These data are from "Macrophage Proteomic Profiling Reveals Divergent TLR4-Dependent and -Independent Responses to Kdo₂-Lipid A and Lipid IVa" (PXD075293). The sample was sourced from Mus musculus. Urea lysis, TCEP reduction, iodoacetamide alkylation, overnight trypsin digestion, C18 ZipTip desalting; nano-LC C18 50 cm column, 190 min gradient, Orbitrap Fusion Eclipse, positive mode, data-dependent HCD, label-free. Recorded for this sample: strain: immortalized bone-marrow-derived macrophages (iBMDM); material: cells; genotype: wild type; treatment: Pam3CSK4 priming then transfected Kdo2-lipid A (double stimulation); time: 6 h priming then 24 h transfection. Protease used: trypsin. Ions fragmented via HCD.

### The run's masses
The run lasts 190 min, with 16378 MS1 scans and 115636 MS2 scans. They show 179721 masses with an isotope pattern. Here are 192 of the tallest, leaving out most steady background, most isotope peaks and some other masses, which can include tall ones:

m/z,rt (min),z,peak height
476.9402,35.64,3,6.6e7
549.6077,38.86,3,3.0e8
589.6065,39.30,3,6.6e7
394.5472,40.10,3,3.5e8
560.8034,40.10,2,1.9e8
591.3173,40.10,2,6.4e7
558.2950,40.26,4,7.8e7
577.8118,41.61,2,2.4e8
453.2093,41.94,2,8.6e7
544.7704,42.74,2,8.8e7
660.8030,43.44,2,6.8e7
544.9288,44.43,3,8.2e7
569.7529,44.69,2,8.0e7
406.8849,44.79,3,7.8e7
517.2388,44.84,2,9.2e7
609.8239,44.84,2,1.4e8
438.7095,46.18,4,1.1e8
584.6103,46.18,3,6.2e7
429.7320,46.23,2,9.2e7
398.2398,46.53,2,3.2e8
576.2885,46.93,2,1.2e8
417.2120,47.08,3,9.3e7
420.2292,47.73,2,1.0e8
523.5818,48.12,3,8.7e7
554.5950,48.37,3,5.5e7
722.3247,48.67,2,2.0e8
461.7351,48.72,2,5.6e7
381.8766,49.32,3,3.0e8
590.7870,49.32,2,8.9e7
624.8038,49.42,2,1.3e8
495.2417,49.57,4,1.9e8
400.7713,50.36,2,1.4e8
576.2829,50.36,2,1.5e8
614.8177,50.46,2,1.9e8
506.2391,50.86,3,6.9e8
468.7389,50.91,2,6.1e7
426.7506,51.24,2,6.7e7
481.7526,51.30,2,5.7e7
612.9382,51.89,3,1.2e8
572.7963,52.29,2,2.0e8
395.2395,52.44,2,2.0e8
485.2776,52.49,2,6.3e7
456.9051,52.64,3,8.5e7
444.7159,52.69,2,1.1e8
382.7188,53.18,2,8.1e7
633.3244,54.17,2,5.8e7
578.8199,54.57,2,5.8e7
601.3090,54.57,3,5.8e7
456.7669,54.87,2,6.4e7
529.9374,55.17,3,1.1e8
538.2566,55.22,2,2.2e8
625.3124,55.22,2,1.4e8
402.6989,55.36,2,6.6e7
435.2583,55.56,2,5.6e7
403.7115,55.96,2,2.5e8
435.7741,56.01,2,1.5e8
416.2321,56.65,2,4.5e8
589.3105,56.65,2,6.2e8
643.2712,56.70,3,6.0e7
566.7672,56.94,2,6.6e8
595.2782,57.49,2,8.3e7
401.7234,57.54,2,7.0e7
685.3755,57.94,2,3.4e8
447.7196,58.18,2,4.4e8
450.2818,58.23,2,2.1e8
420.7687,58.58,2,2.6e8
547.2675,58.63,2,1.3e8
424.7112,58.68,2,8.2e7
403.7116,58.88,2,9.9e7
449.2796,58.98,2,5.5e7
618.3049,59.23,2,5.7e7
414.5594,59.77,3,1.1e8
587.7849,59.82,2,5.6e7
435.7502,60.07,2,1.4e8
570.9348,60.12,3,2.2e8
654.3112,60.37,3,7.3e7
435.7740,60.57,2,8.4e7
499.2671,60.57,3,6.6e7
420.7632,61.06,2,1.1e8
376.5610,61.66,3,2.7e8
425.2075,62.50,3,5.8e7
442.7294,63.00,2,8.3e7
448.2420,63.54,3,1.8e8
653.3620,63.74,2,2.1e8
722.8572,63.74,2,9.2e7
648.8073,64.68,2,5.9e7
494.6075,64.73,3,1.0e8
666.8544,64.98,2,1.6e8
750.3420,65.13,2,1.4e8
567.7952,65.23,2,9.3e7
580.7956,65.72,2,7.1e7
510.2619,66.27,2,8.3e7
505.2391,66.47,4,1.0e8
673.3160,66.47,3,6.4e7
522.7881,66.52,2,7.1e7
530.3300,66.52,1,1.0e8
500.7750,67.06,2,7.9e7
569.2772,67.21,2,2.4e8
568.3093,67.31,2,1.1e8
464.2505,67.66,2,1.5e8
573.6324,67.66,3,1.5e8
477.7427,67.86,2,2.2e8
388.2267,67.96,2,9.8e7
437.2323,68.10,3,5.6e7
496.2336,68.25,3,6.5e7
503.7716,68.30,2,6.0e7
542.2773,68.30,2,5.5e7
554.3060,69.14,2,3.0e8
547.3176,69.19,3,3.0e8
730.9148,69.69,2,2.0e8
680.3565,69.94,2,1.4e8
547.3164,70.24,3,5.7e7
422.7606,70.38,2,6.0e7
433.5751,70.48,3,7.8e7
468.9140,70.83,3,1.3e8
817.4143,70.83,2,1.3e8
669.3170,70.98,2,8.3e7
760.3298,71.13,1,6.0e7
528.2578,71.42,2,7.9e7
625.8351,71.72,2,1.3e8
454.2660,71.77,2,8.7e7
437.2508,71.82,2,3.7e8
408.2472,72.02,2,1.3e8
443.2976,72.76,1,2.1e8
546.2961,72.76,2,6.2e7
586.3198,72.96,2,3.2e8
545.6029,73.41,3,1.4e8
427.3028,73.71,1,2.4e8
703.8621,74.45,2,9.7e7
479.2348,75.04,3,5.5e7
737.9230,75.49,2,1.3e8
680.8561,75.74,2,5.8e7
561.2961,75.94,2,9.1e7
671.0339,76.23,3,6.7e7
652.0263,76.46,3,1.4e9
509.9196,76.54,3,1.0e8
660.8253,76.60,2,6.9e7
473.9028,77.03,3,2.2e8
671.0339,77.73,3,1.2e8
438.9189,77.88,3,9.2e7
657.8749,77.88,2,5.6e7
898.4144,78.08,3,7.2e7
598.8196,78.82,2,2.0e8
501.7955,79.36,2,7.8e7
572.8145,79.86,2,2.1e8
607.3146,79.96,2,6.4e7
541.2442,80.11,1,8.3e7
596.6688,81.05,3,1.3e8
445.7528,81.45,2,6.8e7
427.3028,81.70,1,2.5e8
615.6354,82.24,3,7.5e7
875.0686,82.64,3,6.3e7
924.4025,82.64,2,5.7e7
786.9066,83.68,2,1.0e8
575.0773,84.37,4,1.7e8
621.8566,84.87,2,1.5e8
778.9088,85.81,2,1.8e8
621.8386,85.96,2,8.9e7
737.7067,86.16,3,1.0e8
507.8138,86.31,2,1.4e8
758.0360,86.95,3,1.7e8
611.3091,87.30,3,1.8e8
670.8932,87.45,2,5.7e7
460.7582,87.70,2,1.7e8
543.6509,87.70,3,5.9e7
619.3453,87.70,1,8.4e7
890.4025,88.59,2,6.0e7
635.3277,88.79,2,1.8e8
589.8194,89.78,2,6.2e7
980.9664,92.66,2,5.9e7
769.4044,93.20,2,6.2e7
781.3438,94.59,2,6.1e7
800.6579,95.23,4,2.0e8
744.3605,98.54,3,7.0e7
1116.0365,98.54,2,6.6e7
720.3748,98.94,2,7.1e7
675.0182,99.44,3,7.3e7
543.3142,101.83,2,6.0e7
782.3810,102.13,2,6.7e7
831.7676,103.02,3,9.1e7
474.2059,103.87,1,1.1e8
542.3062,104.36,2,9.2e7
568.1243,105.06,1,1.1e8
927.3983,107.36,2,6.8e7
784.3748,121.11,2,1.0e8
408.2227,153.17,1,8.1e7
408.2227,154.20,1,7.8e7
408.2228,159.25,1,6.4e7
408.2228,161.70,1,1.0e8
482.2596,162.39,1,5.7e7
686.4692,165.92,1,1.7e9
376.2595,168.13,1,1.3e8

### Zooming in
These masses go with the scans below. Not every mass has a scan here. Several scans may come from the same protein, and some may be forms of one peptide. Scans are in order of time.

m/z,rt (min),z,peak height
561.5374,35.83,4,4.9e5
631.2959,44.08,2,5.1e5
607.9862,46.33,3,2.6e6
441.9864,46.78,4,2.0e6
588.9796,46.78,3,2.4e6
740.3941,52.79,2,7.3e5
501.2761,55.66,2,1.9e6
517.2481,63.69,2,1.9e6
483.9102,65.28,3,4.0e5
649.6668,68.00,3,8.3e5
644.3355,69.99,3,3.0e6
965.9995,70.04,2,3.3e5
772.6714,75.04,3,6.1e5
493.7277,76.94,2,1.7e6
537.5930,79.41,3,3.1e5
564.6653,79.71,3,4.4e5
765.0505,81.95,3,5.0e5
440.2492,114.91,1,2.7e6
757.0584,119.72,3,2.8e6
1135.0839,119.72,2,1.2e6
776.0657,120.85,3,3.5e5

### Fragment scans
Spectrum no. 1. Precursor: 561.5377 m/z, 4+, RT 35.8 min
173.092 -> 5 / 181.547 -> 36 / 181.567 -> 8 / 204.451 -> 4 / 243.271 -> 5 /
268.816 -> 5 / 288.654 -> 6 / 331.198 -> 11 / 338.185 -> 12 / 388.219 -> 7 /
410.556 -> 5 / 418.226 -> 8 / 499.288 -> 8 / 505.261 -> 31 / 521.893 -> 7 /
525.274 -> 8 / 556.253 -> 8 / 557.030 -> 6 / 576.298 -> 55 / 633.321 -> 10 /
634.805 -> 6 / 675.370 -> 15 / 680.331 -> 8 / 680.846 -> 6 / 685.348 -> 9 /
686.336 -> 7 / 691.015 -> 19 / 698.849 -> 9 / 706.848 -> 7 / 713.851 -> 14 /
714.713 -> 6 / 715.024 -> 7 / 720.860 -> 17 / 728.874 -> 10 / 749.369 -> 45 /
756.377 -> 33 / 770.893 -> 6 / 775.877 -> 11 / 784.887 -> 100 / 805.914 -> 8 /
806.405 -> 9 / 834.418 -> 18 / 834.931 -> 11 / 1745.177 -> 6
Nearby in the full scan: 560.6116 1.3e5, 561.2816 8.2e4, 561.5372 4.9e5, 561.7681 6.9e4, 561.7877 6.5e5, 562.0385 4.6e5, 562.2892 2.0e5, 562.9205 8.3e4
Ranking:
1) TAAK[+57.0215]GEATAERPGEAAVASSPSK 25%
2) TAAKGE[+57.0215]ATAERPGEAAVASSPSK 10%
The peaks do not settle the modification site.
From: Myristoylated alanine-rich C-kinase substrate (Marcks, P26645), if the peptide is right
Fragment annotation for the leading candidate:
b2	173.092
y6 2+	288.654
y3	331.198
y7 2+	338.185
y4	418.226
y5	505.261
precursor-H2O 4+	557.030
y6	576.298
y7	675.370
b7	686.336
y21 3+	691.015
b14 2+	713.851
y15 2+	728.874
b15 2+	749.369
y16-NH3 2+	770.893
b16-H2O 2+	775.877
b16 2+	784.887
y17-H2O 2+	805.914
y17-NH3 2+	806.405
b17 2+	834.418

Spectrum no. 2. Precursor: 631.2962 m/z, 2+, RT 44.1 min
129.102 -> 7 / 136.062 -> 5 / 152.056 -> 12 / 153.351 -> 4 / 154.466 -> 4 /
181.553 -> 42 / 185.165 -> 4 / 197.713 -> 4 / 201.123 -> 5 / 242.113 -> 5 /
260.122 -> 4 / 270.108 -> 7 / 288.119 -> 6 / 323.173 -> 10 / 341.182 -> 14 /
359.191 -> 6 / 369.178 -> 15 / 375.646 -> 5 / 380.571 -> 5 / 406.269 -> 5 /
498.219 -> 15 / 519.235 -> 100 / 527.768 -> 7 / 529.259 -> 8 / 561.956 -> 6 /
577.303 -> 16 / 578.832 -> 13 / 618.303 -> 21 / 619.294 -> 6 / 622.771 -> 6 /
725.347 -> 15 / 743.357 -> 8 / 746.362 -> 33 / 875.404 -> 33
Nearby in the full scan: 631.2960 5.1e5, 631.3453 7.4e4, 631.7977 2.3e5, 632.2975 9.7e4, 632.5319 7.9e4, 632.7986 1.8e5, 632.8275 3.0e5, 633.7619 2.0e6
Ranking:
1) EGTVEQVPC[+57.0215]SR 99%
From: Rab proteins geranylgeranyltransferase component A 1 (Chm, Q9QXG2)
Fragment annotation:
internal-TV	201.123
a3	260.122
b3-H2O	270.108
b3	288.119
b4-H2O	369.178
b5-H2O	498.219
y4	519.235
y9-H2O 2+	529.259
y5	618.303
b7-H2O	725.347
b7	743.357
y6	746.362
y7	875.404

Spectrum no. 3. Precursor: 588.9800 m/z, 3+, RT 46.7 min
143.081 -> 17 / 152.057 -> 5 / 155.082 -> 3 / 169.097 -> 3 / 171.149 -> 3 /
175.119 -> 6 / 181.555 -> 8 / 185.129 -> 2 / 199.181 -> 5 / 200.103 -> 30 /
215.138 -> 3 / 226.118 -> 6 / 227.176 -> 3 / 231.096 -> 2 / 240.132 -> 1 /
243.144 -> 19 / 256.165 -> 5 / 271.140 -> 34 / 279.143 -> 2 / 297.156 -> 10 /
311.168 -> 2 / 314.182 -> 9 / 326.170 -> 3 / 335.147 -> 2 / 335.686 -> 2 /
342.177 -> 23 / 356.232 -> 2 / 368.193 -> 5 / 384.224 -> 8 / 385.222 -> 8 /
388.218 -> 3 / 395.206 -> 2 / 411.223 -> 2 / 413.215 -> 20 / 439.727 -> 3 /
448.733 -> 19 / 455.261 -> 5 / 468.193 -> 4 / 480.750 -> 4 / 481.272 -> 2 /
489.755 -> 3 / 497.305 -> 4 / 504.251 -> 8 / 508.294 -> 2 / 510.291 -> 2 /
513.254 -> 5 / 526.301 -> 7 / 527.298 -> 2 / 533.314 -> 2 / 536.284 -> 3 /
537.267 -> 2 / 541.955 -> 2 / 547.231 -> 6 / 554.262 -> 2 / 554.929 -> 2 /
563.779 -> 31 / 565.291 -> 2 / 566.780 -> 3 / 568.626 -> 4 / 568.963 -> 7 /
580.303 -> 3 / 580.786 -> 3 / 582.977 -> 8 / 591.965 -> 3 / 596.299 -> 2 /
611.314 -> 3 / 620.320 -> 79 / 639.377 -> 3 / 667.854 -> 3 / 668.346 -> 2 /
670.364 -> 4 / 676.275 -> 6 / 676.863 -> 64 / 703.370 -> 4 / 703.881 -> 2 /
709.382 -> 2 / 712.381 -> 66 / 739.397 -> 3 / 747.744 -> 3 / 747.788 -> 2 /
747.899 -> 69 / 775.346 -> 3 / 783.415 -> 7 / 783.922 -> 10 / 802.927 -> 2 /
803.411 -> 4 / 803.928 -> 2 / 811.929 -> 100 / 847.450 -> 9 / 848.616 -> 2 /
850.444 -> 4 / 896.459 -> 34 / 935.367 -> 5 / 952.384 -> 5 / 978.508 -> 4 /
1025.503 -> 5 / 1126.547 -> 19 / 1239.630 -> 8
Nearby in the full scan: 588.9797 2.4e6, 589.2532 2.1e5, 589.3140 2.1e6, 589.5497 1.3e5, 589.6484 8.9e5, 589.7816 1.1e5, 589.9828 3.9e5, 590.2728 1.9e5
Ranking:
1) AAGAAAIITEPEHTKER 99%
From: Protein RCC2 (Rcc2, Q8BK67)
Fragment annotation:
b2	143.081
y1	175.119
internal-AI	185.129
internal-II-CO	199.181
b3	200.103
internal-IT	215.138
internal-II	227.176
internal-TE	231.096
a4	243.144
internal-AAI	256.165
b4	271.140
a5	314.182
y5 2+	335.686
b5	342.177
a6	385.222
b6-H2O	395.206
b6	413.215
y7-H2O 2+	439.727
y7 2+	448.733
y8-H2O 2+	504.251
y8 2+	513.254
b7	526.301
y9 2+	563.779
precursor-H2O 3+	582.977
y10-H2O 2+	611.314
y10 2+	620.320
b8	639.377
y11-H2O 2+	667.854
y11-NH3 2+	668.346
y5	670.364
y11 2+	676.863
y12-H2O 2+	703.370
y12 2+	712.381
y13 2+	747.899
y14 2+	783.415
y14 2+ isotope	783.922
y15-H2O 2+	802.927
y15-NH3 2+	803.411
y15 2+	811.929
y16 2+	847.450
y7	896.459
y8	1025.503
y9	1126.547
y10	1239.630

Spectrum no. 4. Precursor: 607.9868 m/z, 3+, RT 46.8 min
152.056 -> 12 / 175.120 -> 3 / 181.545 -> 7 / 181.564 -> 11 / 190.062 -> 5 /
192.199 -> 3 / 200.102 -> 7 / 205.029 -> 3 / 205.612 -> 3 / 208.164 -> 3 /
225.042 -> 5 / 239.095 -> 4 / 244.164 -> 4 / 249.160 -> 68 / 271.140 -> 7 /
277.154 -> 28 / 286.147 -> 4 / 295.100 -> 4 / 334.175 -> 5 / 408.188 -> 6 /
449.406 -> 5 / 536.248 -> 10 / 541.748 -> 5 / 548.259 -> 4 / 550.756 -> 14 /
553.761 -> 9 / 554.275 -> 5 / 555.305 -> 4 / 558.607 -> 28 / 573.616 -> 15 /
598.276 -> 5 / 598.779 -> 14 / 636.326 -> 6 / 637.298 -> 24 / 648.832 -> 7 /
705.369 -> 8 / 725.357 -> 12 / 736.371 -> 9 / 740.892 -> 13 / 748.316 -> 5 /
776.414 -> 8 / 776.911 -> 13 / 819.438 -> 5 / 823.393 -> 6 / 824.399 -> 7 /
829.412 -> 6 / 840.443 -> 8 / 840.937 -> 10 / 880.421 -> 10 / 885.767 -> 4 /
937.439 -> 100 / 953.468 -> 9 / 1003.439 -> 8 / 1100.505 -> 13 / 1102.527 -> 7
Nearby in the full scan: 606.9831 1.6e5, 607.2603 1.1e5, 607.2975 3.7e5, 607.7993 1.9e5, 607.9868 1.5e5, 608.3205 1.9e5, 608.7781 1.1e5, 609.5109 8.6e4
Ranking:
1) AAGAAAIITEPEHTK[+57.0215]ER 15%
2) AAGAAAIITEPEH[+57.0215]TKER 10%
3) AAGAAAIITEPE[+57.0215]HTKER 5%
4) AAGAAAIITEPEHTKE[+57.0215]R 5%
The peaks do not settle the modification site.
From: Protein RCC2 (Rcc2, Q8BK67), if the peptide is right
Fragment annotation for the leading candidate:
y1	175.120
b3	200.102
b4	271.140
y2-H2O	286.147
y10 2+	648.832
y11 2+	705.369
y12 2+	740.892
y13 2+	776.414
y13 2+ isotope	776.911
y15 2+	840.443
y15 2+ isotope	840.937
y7	953.468

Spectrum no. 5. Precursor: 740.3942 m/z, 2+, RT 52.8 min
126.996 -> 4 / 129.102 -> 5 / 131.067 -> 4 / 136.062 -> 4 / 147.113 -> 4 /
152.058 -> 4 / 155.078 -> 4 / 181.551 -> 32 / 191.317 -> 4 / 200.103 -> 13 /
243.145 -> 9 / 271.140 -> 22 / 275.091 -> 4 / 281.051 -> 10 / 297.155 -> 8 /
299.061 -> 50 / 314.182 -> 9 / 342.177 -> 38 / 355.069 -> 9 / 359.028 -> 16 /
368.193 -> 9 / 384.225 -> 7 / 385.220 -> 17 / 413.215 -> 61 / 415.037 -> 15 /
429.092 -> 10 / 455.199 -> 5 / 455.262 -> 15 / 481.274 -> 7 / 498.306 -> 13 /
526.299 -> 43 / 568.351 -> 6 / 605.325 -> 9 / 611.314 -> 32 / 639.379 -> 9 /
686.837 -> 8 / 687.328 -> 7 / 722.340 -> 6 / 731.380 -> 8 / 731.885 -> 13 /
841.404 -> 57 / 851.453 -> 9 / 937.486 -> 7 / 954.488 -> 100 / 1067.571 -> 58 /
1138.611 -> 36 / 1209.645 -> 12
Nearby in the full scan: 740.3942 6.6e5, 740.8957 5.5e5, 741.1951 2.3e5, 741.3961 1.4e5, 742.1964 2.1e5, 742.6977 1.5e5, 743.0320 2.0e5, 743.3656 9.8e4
Against scan 3, this peptide measures about 285.14 Da lighter. Recurring here: that scan's b3, b4, b5, b6, b7 and b8. Shifted by that mass, divided by the ion's charge: scan 3's y5 to 385.220 (y3 here), y7 to 611.314 (y5 here), y9 to 841.404 (y7 here), y10 to 954.488 (y8 here), y13 2+ to 605.325 (y11 2+ here).
Ranking:
1) AAGAAAIITEPEHTK 99%
From: Protein RCC2 (Rcc2, Q8BK67)
Fragment annotation:
y1-H2O	129.102
y1	147.113
b3	200.103
a4	243.145
b4	271.140
a5	314.182
b5	342.177
y3-NH3	368.193
y3	385.220
b6	413.215
a7	498.306
b7	526.299
y11 2+	605.325
y5	611.314
b8	639.379
y6-H2O	722.340
precursor-H2O 2+	731.380
precursor-NH3 2+	731.885
y7	841.404
b10-H2O	851.453
y8	954.488
y9	1067.571
y10	1138.611
y11	1209.645

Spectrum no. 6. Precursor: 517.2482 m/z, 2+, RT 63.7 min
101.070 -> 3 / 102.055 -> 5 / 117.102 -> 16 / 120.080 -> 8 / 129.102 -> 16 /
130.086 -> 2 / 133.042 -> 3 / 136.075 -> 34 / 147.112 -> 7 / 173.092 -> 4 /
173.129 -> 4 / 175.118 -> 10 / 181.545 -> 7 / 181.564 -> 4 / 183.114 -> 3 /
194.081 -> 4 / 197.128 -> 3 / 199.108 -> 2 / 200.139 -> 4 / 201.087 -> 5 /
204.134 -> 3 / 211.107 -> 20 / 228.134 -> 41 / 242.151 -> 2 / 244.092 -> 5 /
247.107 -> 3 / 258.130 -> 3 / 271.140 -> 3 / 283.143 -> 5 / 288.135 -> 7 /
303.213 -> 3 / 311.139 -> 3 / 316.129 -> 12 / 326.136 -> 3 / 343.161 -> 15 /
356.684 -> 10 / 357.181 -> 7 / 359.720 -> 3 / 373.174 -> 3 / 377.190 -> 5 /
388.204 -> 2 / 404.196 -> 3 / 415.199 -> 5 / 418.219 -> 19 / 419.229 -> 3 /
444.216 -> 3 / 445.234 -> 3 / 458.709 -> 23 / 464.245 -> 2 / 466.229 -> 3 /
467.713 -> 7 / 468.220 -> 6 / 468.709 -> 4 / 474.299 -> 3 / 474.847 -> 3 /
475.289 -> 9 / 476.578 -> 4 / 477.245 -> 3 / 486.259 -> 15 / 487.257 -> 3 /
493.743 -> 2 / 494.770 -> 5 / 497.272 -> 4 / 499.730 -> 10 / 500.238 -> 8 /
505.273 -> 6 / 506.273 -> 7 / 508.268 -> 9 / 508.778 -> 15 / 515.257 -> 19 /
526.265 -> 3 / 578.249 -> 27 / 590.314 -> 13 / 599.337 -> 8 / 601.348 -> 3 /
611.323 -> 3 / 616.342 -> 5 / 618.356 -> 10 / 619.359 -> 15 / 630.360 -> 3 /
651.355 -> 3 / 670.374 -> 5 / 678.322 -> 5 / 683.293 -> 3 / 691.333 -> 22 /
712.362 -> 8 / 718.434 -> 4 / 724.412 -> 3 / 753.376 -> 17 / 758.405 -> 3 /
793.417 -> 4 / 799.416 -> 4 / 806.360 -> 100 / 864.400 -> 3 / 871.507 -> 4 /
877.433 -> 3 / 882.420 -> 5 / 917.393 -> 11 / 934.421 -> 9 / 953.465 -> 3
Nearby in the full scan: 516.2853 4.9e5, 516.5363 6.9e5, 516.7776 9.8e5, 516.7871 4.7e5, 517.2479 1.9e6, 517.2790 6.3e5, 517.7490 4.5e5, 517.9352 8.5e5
Ranking:
1) VQDLC[+57.0215]GWR 99%
From: Protein RCC2 (Rcc2, Q8BK67)
Fragment annotation:
Q immonium	101.070
C(cam) immonium	133.042
y1	175.118
a2	200.139
b2-NH3	211.107
b2	228.134
b3-NH3	326.136
b3	343.161
y3	418.219
y7-H2O 2+	458.709
y7 2+	467.713
y4	578.249
y5	691.333
y6	806.360
y7-NH3	917.393
y7	934.421

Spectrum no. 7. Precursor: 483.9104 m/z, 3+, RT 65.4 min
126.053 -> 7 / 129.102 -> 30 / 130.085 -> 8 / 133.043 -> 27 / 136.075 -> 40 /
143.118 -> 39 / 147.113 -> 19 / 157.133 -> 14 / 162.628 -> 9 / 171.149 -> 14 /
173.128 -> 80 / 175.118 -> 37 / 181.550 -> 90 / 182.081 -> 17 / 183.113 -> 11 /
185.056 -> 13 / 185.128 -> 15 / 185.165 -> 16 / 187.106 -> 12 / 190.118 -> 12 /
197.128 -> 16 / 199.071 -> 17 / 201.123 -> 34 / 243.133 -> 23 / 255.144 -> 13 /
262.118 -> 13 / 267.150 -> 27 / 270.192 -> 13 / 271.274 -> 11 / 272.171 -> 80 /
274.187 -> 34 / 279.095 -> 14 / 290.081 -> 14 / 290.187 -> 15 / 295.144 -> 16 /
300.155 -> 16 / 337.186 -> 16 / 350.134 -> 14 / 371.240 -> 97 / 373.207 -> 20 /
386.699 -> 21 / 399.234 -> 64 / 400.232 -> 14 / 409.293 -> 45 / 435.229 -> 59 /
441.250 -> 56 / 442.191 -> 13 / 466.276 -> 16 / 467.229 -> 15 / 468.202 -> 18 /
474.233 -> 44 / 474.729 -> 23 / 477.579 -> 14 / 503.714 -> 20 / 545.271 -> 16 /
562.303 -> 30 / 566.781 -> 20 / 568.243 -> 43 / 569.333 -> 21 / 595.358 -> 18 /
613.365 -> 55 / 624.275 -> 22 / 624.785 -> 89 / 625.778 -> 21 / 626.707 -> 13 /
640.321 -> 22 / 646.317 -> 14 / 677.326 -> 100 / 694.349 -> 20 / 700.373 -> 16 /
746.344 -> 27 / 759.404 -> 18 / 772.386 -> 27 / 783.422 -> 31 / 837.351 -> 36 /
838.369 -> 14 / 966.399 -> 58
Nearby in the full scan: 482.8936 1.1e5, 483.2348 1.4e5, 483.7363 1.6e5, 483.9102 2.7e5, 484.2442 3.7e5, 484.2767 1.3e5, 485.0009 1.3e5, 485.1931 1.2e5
Ranking:
1) RIEYDC[+57.0215]ELVPR 99%
From: Protein RCC2 (Rcc2, Q8BK67)
Fragment annotation:
C(cam) immonium	133.043
Y immonium	136.075
y1	175.118
y2-NH3	255.144
b2	270.192
y2	272.171
y3	371.240
b3	399.234
b4-NH3	545.271
b4	562.303
y5-H2O	595.358
y5	613.365
b5	677.326
b6	837.351
b7	966.399

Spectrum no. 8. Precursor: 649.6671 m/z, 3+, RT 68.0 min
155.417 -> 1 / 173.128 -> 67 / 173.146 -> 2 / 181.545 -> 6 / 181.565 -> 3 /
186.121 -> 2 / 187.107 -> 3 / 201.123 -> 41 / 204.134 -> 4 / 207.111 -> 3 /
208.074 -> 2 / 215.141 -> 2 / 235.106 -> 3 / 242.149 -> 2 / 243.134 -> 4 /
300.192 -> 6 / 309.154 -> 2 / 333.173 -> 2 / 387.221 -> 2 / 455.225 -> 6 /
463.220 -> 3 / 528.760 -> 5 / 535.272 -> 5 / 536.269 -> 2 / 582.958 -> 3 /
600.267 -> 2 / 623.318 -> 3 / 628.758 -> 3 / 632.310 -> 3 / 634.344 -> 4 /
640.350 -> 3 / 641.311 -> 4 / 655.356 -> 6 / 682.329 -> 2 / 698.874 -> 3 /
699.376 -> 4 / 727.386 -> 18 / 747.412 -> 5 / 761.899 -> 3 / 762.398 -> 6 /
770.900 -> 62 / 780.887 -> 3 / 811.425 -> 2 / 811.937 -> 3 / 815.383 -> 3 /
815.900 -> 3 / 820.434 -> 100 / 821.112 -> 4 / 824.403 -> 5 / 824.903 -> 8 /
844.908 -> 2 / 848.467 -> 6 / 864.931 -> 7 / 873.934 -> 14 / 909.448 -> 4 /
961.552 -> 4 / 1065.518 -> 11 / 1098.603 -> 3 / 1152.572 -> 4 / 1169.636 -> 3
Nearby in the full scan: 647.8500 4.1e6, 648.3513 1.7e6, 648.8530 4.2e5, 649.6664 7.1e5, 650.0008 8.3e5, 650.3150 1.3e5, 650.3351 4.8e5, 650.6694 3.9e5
Ranking: unidentified

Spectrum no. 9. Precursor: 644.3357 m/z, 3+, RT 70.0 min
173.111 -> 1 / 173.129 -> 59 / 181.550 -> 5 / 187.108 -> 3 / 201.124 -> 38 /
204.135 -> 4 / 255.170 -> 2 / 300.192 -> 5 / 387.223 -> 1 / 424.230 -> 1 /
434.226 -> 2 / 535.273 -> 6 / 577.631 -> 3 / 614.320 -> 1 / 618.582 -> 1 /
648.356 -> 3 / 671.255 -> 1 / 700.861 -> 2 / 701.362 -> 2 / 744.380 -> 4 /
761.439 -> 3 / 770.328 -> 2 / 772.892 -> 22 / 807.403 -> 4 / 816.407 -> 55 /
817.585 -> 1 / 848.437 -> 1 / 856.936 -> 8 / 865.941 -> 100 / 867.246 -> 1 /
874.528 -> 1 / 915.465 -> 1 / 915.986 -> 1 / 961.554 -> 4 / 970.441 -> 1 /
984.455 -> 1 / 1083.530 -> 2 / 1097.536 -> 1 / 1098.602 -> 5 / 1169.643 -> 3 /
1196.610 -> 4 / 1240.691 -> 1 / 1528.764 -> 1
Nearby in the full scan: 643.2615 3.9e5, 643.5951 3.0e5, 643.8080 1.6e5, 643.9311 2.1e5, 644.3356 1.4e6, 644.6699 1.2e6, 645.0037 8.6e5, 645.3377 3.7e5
Ranking:
1) TVVSGSC[+57.0215]AAHSLLITTEGK 99%
From: Protein RCC2 (Rcc2, Q8BK67)
Fragment annotation:
a2	173.129
y2-NH3	187.108
b2	201.124
y2	204.135
b3	300.192
b4	387.223
y4	434.226
y5	535.273
y17 3+	577.631
y6	648.356
y13 2+	700.861
y13 2+ isotope	701.362
y14 2+	744.380
y7	761.439
y15 2+	772.892
y16-H2O 2+	807.403
y16 2+	816.407
y17-H2O 2+	856.936
y17 2+	865.941
y8	874.528
y9	961.554
b10	970.441
y11	1169.643
y12	1240.691

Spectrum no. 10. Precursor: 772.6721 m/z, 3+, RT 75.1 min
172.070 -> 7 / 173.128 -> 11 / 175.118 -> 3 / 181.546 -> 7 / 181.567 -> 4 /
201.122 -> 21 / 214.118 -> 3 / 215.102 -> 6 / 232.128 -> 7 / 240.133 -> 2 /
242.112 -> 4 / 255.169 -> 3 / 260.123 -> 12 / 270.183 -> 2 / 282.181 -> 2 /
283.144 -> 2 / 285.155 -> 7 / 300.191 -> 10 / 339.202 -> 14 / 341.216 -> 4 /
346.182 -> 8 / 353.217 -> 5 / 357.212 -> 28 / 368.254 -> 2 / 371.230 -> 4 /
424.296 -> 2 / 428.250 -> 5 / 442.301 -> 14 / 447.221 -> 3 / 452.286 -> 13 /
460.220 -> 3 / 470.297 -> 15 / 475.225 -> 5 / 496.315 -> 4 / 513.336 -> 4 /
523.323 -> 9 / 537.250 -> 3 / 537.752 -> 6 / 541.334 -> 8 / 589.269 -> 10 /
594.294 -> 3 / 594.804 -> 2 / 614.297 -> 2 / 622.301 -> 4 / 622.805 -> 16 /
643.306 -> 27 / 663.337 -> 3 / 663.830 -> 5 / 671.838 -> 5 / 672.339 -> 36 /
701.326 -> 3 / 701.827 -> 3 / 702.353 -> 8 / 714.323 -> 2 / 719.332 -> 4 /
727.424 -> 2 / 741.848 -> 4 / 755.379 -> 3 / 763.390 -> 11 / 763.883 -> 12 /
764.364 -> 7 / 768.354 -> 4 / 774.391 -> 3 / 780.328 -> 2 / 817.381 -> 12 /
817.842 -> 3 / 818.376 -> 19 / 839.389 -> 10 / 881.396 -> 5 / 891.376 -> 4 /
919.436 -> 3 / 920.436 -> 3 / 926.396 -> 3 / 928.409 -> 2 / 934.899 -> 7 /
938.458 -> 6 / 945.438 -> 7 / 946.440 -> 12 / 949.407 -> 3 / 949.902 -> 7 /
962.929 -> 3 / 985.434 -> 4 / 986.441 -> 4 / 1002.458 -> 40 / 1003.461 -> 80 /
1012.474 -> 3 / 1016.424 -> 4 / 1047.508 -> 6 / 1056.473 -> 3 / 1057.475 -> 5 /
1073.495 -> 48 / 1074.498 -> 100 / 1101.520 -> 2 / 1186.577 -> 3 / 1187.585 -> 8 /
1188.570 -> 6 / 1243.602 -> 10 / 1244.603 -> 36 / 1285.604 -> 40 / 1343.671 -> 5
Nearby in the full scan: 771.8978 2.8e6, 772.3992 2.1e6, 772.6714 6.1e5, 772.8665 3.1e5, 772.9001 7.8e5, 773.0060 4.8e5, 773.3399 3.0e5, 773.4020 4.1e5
Ranking:
1) GNLYSFGC[+57.0215]P[+15.9949]EYGQLGHNSDGK 25%
From: Protein RCC2 (Rcc2, Q8BK67), if the peptide is right
Fragment annotation:
b2	172.070
b3	285.155
y14-H2O 2+	780.328
y15 2+	817.842
y16 2+	891.376
y17 2+	934.899
y10	1012.474
y18 2+	1016.424

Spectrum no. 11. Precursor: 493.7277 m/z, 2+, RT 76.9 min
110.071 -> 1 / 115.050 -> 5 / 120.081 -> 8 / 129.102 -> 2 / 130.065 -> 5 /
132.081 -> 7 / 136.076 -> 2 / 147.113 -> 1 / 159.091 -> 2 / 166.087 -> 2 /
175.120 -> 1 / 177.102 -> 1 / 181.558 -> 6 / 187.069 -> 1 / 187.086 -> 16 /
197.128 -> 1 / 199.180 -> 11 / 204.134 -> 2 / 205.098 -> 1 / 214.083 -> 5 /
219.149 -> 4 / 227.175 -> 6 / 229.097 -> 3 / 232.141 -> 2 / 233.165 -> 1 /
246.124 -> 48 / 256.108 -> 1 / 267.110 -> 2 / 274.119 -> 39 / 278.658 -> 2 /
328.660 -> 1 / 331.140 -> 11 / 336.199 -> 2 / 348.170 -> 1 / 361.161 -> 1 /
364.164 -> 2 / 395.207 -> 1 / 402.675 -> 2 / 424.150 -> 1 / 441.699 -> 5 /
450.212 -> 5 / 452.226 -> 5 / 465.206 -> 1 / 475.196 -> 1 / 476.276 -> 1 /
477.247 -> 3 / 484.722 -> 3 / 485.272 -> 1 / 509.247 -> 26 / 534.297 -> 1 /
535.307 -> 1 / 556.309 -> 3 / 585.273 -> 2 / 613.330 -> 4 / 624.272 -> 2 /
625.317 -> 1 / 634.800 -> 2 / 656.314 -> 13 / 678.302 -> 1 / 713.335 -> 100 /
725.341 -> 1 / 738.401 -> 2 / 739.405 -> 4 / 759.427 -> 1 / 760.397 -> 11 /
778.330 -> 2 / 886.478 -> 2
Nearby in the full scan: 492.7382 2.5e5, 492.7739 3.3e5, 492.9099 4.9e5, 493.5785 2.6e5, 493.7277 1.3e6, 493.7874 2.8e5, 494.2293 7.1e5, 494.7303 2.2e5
Ranking:
1) SWGFGGYGR 99%
From: Protein RCC2 (Rcc2, Q8BK67)
Fragment annotation:
internal-GG	115.050
F immonium	120.081
Y immonium	136.076
W immonium	159.091
y1	175.120
internal-GF-CO	177.102
internal-GF	205.098
y2	232.141
a2	246.124
b2-H2O	256.108
b2	274.119
y6 2+	328.660
b3	331.140
y3	395.207
y8-NH3 2+	441.699
y8 2+	450.212
y4	452.226
precursor-H2O 2+	484.722
y5	509.247
y6	656.314
y7	713.335

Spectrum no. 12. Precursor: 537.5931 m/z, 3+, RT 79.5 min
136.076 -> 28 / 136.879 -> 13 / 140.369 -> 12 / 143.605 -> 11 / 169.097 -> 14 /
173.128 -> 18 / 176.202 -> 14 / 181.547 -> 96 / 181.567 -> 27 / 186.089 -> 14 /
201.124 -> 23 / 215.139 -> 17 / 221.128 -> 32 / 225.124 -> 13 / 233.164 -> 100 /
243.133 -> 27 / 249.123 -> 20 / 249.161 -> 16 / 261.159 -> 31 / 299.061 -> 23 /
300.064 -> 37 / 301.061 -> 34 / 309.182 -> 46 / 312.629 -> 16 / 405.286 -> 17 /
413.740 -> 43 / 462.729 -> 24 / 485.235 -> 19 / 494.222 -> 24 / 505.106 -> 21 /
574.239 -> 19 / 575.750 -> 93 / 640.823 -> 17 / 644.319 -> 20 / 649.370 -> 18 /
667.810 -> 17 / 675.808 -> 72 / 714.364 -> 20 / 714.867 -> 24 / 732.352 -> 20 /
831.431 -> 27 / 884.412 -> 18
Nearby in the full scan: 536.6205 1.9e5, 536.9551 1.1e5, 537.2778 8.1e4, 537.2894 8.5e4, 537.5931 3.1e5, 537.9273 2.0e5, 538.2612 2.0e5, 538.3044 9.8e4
Ranking:
1) FLSLYGDQLDM[+15.9949]HR 90%
From: Isochorismatase domain-containing protein 1 (Isoc1, Q91V64)
Fragment annotation:
Y immonium	136.076
a2	233.164
b2	261.159
y8 2+	494.222
y4	574.239
y9 2+	575.750
y11 2+	675.808
y12 2+	732.352

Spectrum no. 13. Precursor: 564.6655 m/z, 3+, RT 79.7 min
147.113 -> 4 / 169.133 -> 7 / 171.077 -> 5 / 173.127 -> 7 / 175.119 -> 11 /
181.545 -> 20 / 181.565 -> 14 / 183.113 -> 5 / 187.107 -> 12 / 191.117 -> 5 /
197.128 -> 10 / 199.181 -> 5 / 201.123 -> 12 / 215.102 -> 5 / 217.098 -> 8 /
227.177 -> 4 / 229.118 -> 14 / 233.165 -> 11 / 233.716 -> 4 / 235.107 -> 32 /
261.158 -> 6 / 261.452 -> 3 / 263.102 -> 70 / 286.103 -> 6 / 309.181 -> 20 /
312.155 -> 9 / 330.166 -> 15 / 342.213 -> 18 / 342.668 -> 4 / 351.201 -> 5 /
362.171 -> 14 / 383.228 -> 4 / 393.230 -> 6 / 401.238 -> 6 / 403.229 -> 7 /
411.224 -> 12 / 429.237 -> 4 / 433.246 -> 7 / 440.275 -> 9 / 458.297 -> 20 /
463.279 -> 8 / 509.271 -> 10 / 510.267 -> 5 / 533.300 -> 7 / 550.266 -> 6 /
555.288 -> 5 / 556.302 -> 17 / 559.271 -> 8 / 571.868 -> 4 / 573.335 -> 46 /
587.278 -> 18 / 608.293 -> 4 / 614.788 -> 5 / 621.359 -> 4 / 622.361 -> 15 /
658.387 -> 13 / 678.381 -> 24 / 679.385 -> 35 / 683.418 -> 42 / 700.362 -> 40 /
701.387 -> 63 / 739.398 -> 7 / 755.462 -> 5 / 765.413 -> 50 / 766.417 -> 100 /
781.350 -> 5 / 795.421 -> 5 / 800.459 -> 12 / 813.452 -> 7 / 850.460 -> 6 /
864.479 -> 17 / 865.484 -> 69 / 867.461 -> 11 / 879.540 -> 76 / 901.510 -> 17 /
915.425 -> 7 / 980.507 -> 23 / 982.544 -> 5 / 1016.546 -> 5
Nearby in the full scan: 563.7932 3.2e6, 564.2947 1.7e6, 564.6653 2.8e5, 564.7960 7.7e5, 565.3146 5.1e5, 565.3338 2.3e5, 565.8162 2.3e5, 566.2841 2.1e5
Ranking:
1) TK[+57.0215]DGQILPVPNVVVR 20%
2) TKD[+57.0215]GQILPVPNVVVR 10%
The peaks do not settle the modification site.
From: Protein RCC2 (Rcc2, Q8BK67), if the peptide is right
Fragment annotation for the leading candidate:
y1	175.119
y6 2+	342.213
y8 2+	440.275
b5	587.278
y6	683.418
b6	700.362
b13-NH3 2+	701.387
b7	813.452
y8	879.540

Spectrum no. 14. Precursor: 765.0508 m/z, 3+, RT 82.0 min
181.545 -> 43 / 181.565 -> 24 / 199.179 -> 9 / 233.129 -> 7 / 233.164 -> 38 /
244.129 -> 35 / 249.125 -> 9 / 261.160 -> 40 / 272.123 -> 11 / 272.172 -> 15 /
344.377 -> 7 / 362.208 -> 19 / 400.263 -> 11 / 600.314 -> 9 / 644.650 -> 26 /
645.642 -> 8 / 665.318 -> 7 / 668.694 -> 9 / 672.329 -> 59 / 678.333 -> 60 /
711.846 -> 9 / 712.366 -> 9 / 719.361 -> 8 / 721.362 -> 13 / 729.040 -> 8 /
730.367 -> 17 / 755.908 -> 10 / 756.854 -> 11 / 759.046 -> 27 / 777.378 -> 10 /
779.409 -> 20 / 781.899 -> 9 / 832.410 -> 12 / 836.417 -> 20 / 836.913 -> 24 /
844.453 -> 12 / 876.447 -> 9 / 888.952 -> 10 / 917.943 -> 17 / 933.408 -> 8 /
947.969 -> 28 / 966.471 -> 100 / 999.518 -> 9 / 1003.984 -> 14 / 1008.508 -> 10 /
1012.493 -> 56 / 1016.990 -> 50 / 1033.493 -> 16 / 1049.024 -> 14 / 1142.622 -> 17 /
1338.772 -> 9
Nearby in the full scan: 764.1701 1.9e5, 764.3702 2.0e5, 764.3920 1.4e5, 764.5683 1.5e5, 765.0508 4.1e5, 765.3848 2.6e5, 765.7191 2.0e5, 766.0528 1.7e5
Ranking:
1) LFTPYTEIEAENEQVEKPR 99%
From: Rab proteins geranylgeranyltransferase component A 1 (Chm, Q9QXG2)
Fragment annotation:
a2	233.164
b2	261.160
y2	272.172
b3	362.208
y3	400.263
y10 2+	600.314
y16 3+	644.650
y17 3+	678.333
y12-H2O 2+	712.366
y12 2+	721.362
precursor-H2O 3+	759.046
y13-NH3 2+	777.378
y14 2+	836.417
y14 2+ isotope	836.913
y15 2+	917.943
y16 2+	966.471
y8	999.518
y17 2+	1016.990

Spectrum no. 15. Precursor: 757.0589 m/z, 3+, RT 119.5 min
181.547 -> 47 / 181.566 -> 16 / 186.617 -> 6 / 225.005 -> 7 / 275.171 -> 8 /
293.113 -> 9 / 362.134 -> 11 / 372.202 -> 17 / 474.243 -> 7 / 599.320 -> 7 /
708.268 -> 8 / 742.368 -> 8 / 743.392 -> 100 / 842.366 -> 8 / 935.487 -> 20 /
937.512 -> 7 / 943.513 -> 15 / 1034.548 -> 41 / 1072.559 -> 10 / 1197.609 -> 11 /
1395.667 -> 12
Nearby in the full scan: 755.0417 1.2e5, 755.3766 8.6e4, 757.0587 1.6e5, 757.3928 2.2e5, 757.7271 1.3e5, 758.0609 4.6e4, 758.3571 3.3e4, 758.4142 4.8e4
Ranking:
1) LGPGGLDPVEVYESLPEELQK 90%
From: Hsp90 co-chaperone Cdc37 (Cdc37, Q61081)
Fragment annotation:
y2	275.171
internal-YE	293.113
y6 2+	372.202
y6	743.392
b10	935.487
y8	943.513
b11	1034.548
y9	1072.559
b12	1197.609
b14-H2O	1395.667

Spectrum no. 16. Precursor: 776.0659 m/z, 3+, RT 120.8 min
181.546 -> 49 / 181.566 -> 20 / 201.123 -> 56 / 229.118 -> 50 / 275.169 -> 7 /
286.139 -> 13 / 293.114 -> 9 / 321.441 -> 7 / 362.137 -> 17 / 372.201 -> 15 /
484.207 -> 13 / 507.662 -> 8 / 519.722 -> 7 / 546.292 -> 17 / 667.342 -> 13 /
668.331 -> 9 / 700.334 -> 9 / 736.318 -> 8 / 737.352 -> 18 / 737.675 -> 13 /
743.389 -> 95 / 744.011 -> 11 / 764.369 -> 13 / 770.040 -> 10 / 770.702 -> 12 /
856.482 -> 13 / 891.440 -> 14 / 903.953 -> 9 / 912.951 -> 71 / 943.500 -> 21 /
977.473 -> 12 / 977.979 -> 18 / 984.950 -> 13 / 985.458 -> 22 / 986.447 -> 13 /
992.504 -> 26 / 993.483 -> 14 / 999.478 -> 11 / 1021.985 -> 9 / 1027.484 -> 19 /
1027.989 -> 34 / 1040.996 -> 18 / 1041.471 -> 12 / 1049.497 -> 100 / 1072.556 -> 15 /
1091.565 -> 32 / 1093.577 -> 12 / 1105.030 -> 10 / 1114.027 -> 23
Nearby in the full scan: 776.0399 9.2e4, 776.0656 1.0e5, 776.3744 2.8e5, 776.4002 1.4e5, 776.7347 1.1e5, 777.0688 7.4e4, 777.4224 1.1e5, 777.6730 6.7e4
Ranking:
1) [+57.0215]-LGPGGLDPVEVYESLPEELQK 25%
2) LGPGGLD[+57.0215]PVEVYESLPEELQK 10%
The peaks do not settle the modification site.
From: Hsp90 co-chaperone Cdc37 (Cdc37, Q61081), if the peptide is right
Fragment annotation for the leading candidate:
y2	275.169
internal-GLD	286.139
y6 2+	372.201
b7	667.342
y6	743.389
y7	856.482
y8	943.500
b10	992.504
y9	1072.556
b11	1091.565

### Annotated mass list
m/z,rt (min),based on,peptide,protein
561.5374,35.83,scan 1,TAAK[+57.0215]GEATAERPGEAAVASSPSK (only a guess),"Marcks, if the peptide is right"
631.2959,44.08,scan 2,EGTVEQVPC[+57.0215]SR,Chm
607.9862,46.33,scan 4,AAGAAAIITEPEHTK[+57.0215]ER (only a guess),"Rcc2, if the peptide is right"
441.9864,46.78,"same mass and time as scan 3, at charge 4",AAGAAAIITEPEHTKER,Rcc2
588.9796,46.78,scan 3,AAGAAAIITEPEHTKER,Rcc2
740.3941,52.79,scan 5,AAGAAAIITEPEHTK,Rcc2
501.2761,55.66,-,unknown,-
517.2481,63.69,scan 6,VQDLC[+57.0215]GWR,Rcc2
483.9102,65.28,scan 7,RIEYDC[+57.0215]ELVPR,Rcc2
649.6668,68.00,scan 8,unknown,-
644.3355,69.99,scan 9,TVVSGSC[+57.0215]AAHSLLITTEGK,Rcc2
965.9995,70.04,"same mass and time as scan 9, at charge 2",TVVSGSC[+57.0215]AAHSLLITTEGK,Rcc2
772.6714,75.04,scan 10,GNLYSFGC[+57.0215]P[+15.9949]EYGQLGHNSDGK (only a guess),"Rcc2, if the peptide is right"
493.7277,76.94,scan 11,SWGFGGYGR,Rcc2
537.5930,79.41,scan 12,FLSLYGDQLDM[+15.9949]HR,Isoc1
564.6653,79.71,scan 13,TK[+57.0215]DGQILPVPNVVVR (only a guess),"Rcc2, if the peptide is right"
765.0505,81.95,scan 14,LFTPYTEIEAENEQVEKPR,Chm
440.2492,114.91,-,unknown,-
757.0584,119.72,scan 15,LGPGGLDPVEVYESLPEELQK,Cdc37
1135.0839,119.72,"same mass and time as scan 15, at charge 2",LGPGGLDPVEVYESLPEELQK,Cdc37
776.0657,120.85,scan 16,[+57.0215]-LGPGGLDPVEVYESLPEELQK (only a guess),"Cdc37, if the peptide is right"

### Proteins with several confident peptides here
- Scans 2 and 14: 2 peptides of Rab proteins geranylgeranyltransferase component A 1 (Chm, Q9QXG2). These scans cover residues 280-290 and 539-557 of its 665 residues.
- Scans 3, 5, 6, 7, 9 and 11: 6 peptides of Protein RCC2 (Rcc2, Q8BK67). These scans cover residues 76-92, 150-168, 298-308, 351-359 and 422-429 of its 520 residues. Scans 4, 10 and 13 may belong here too.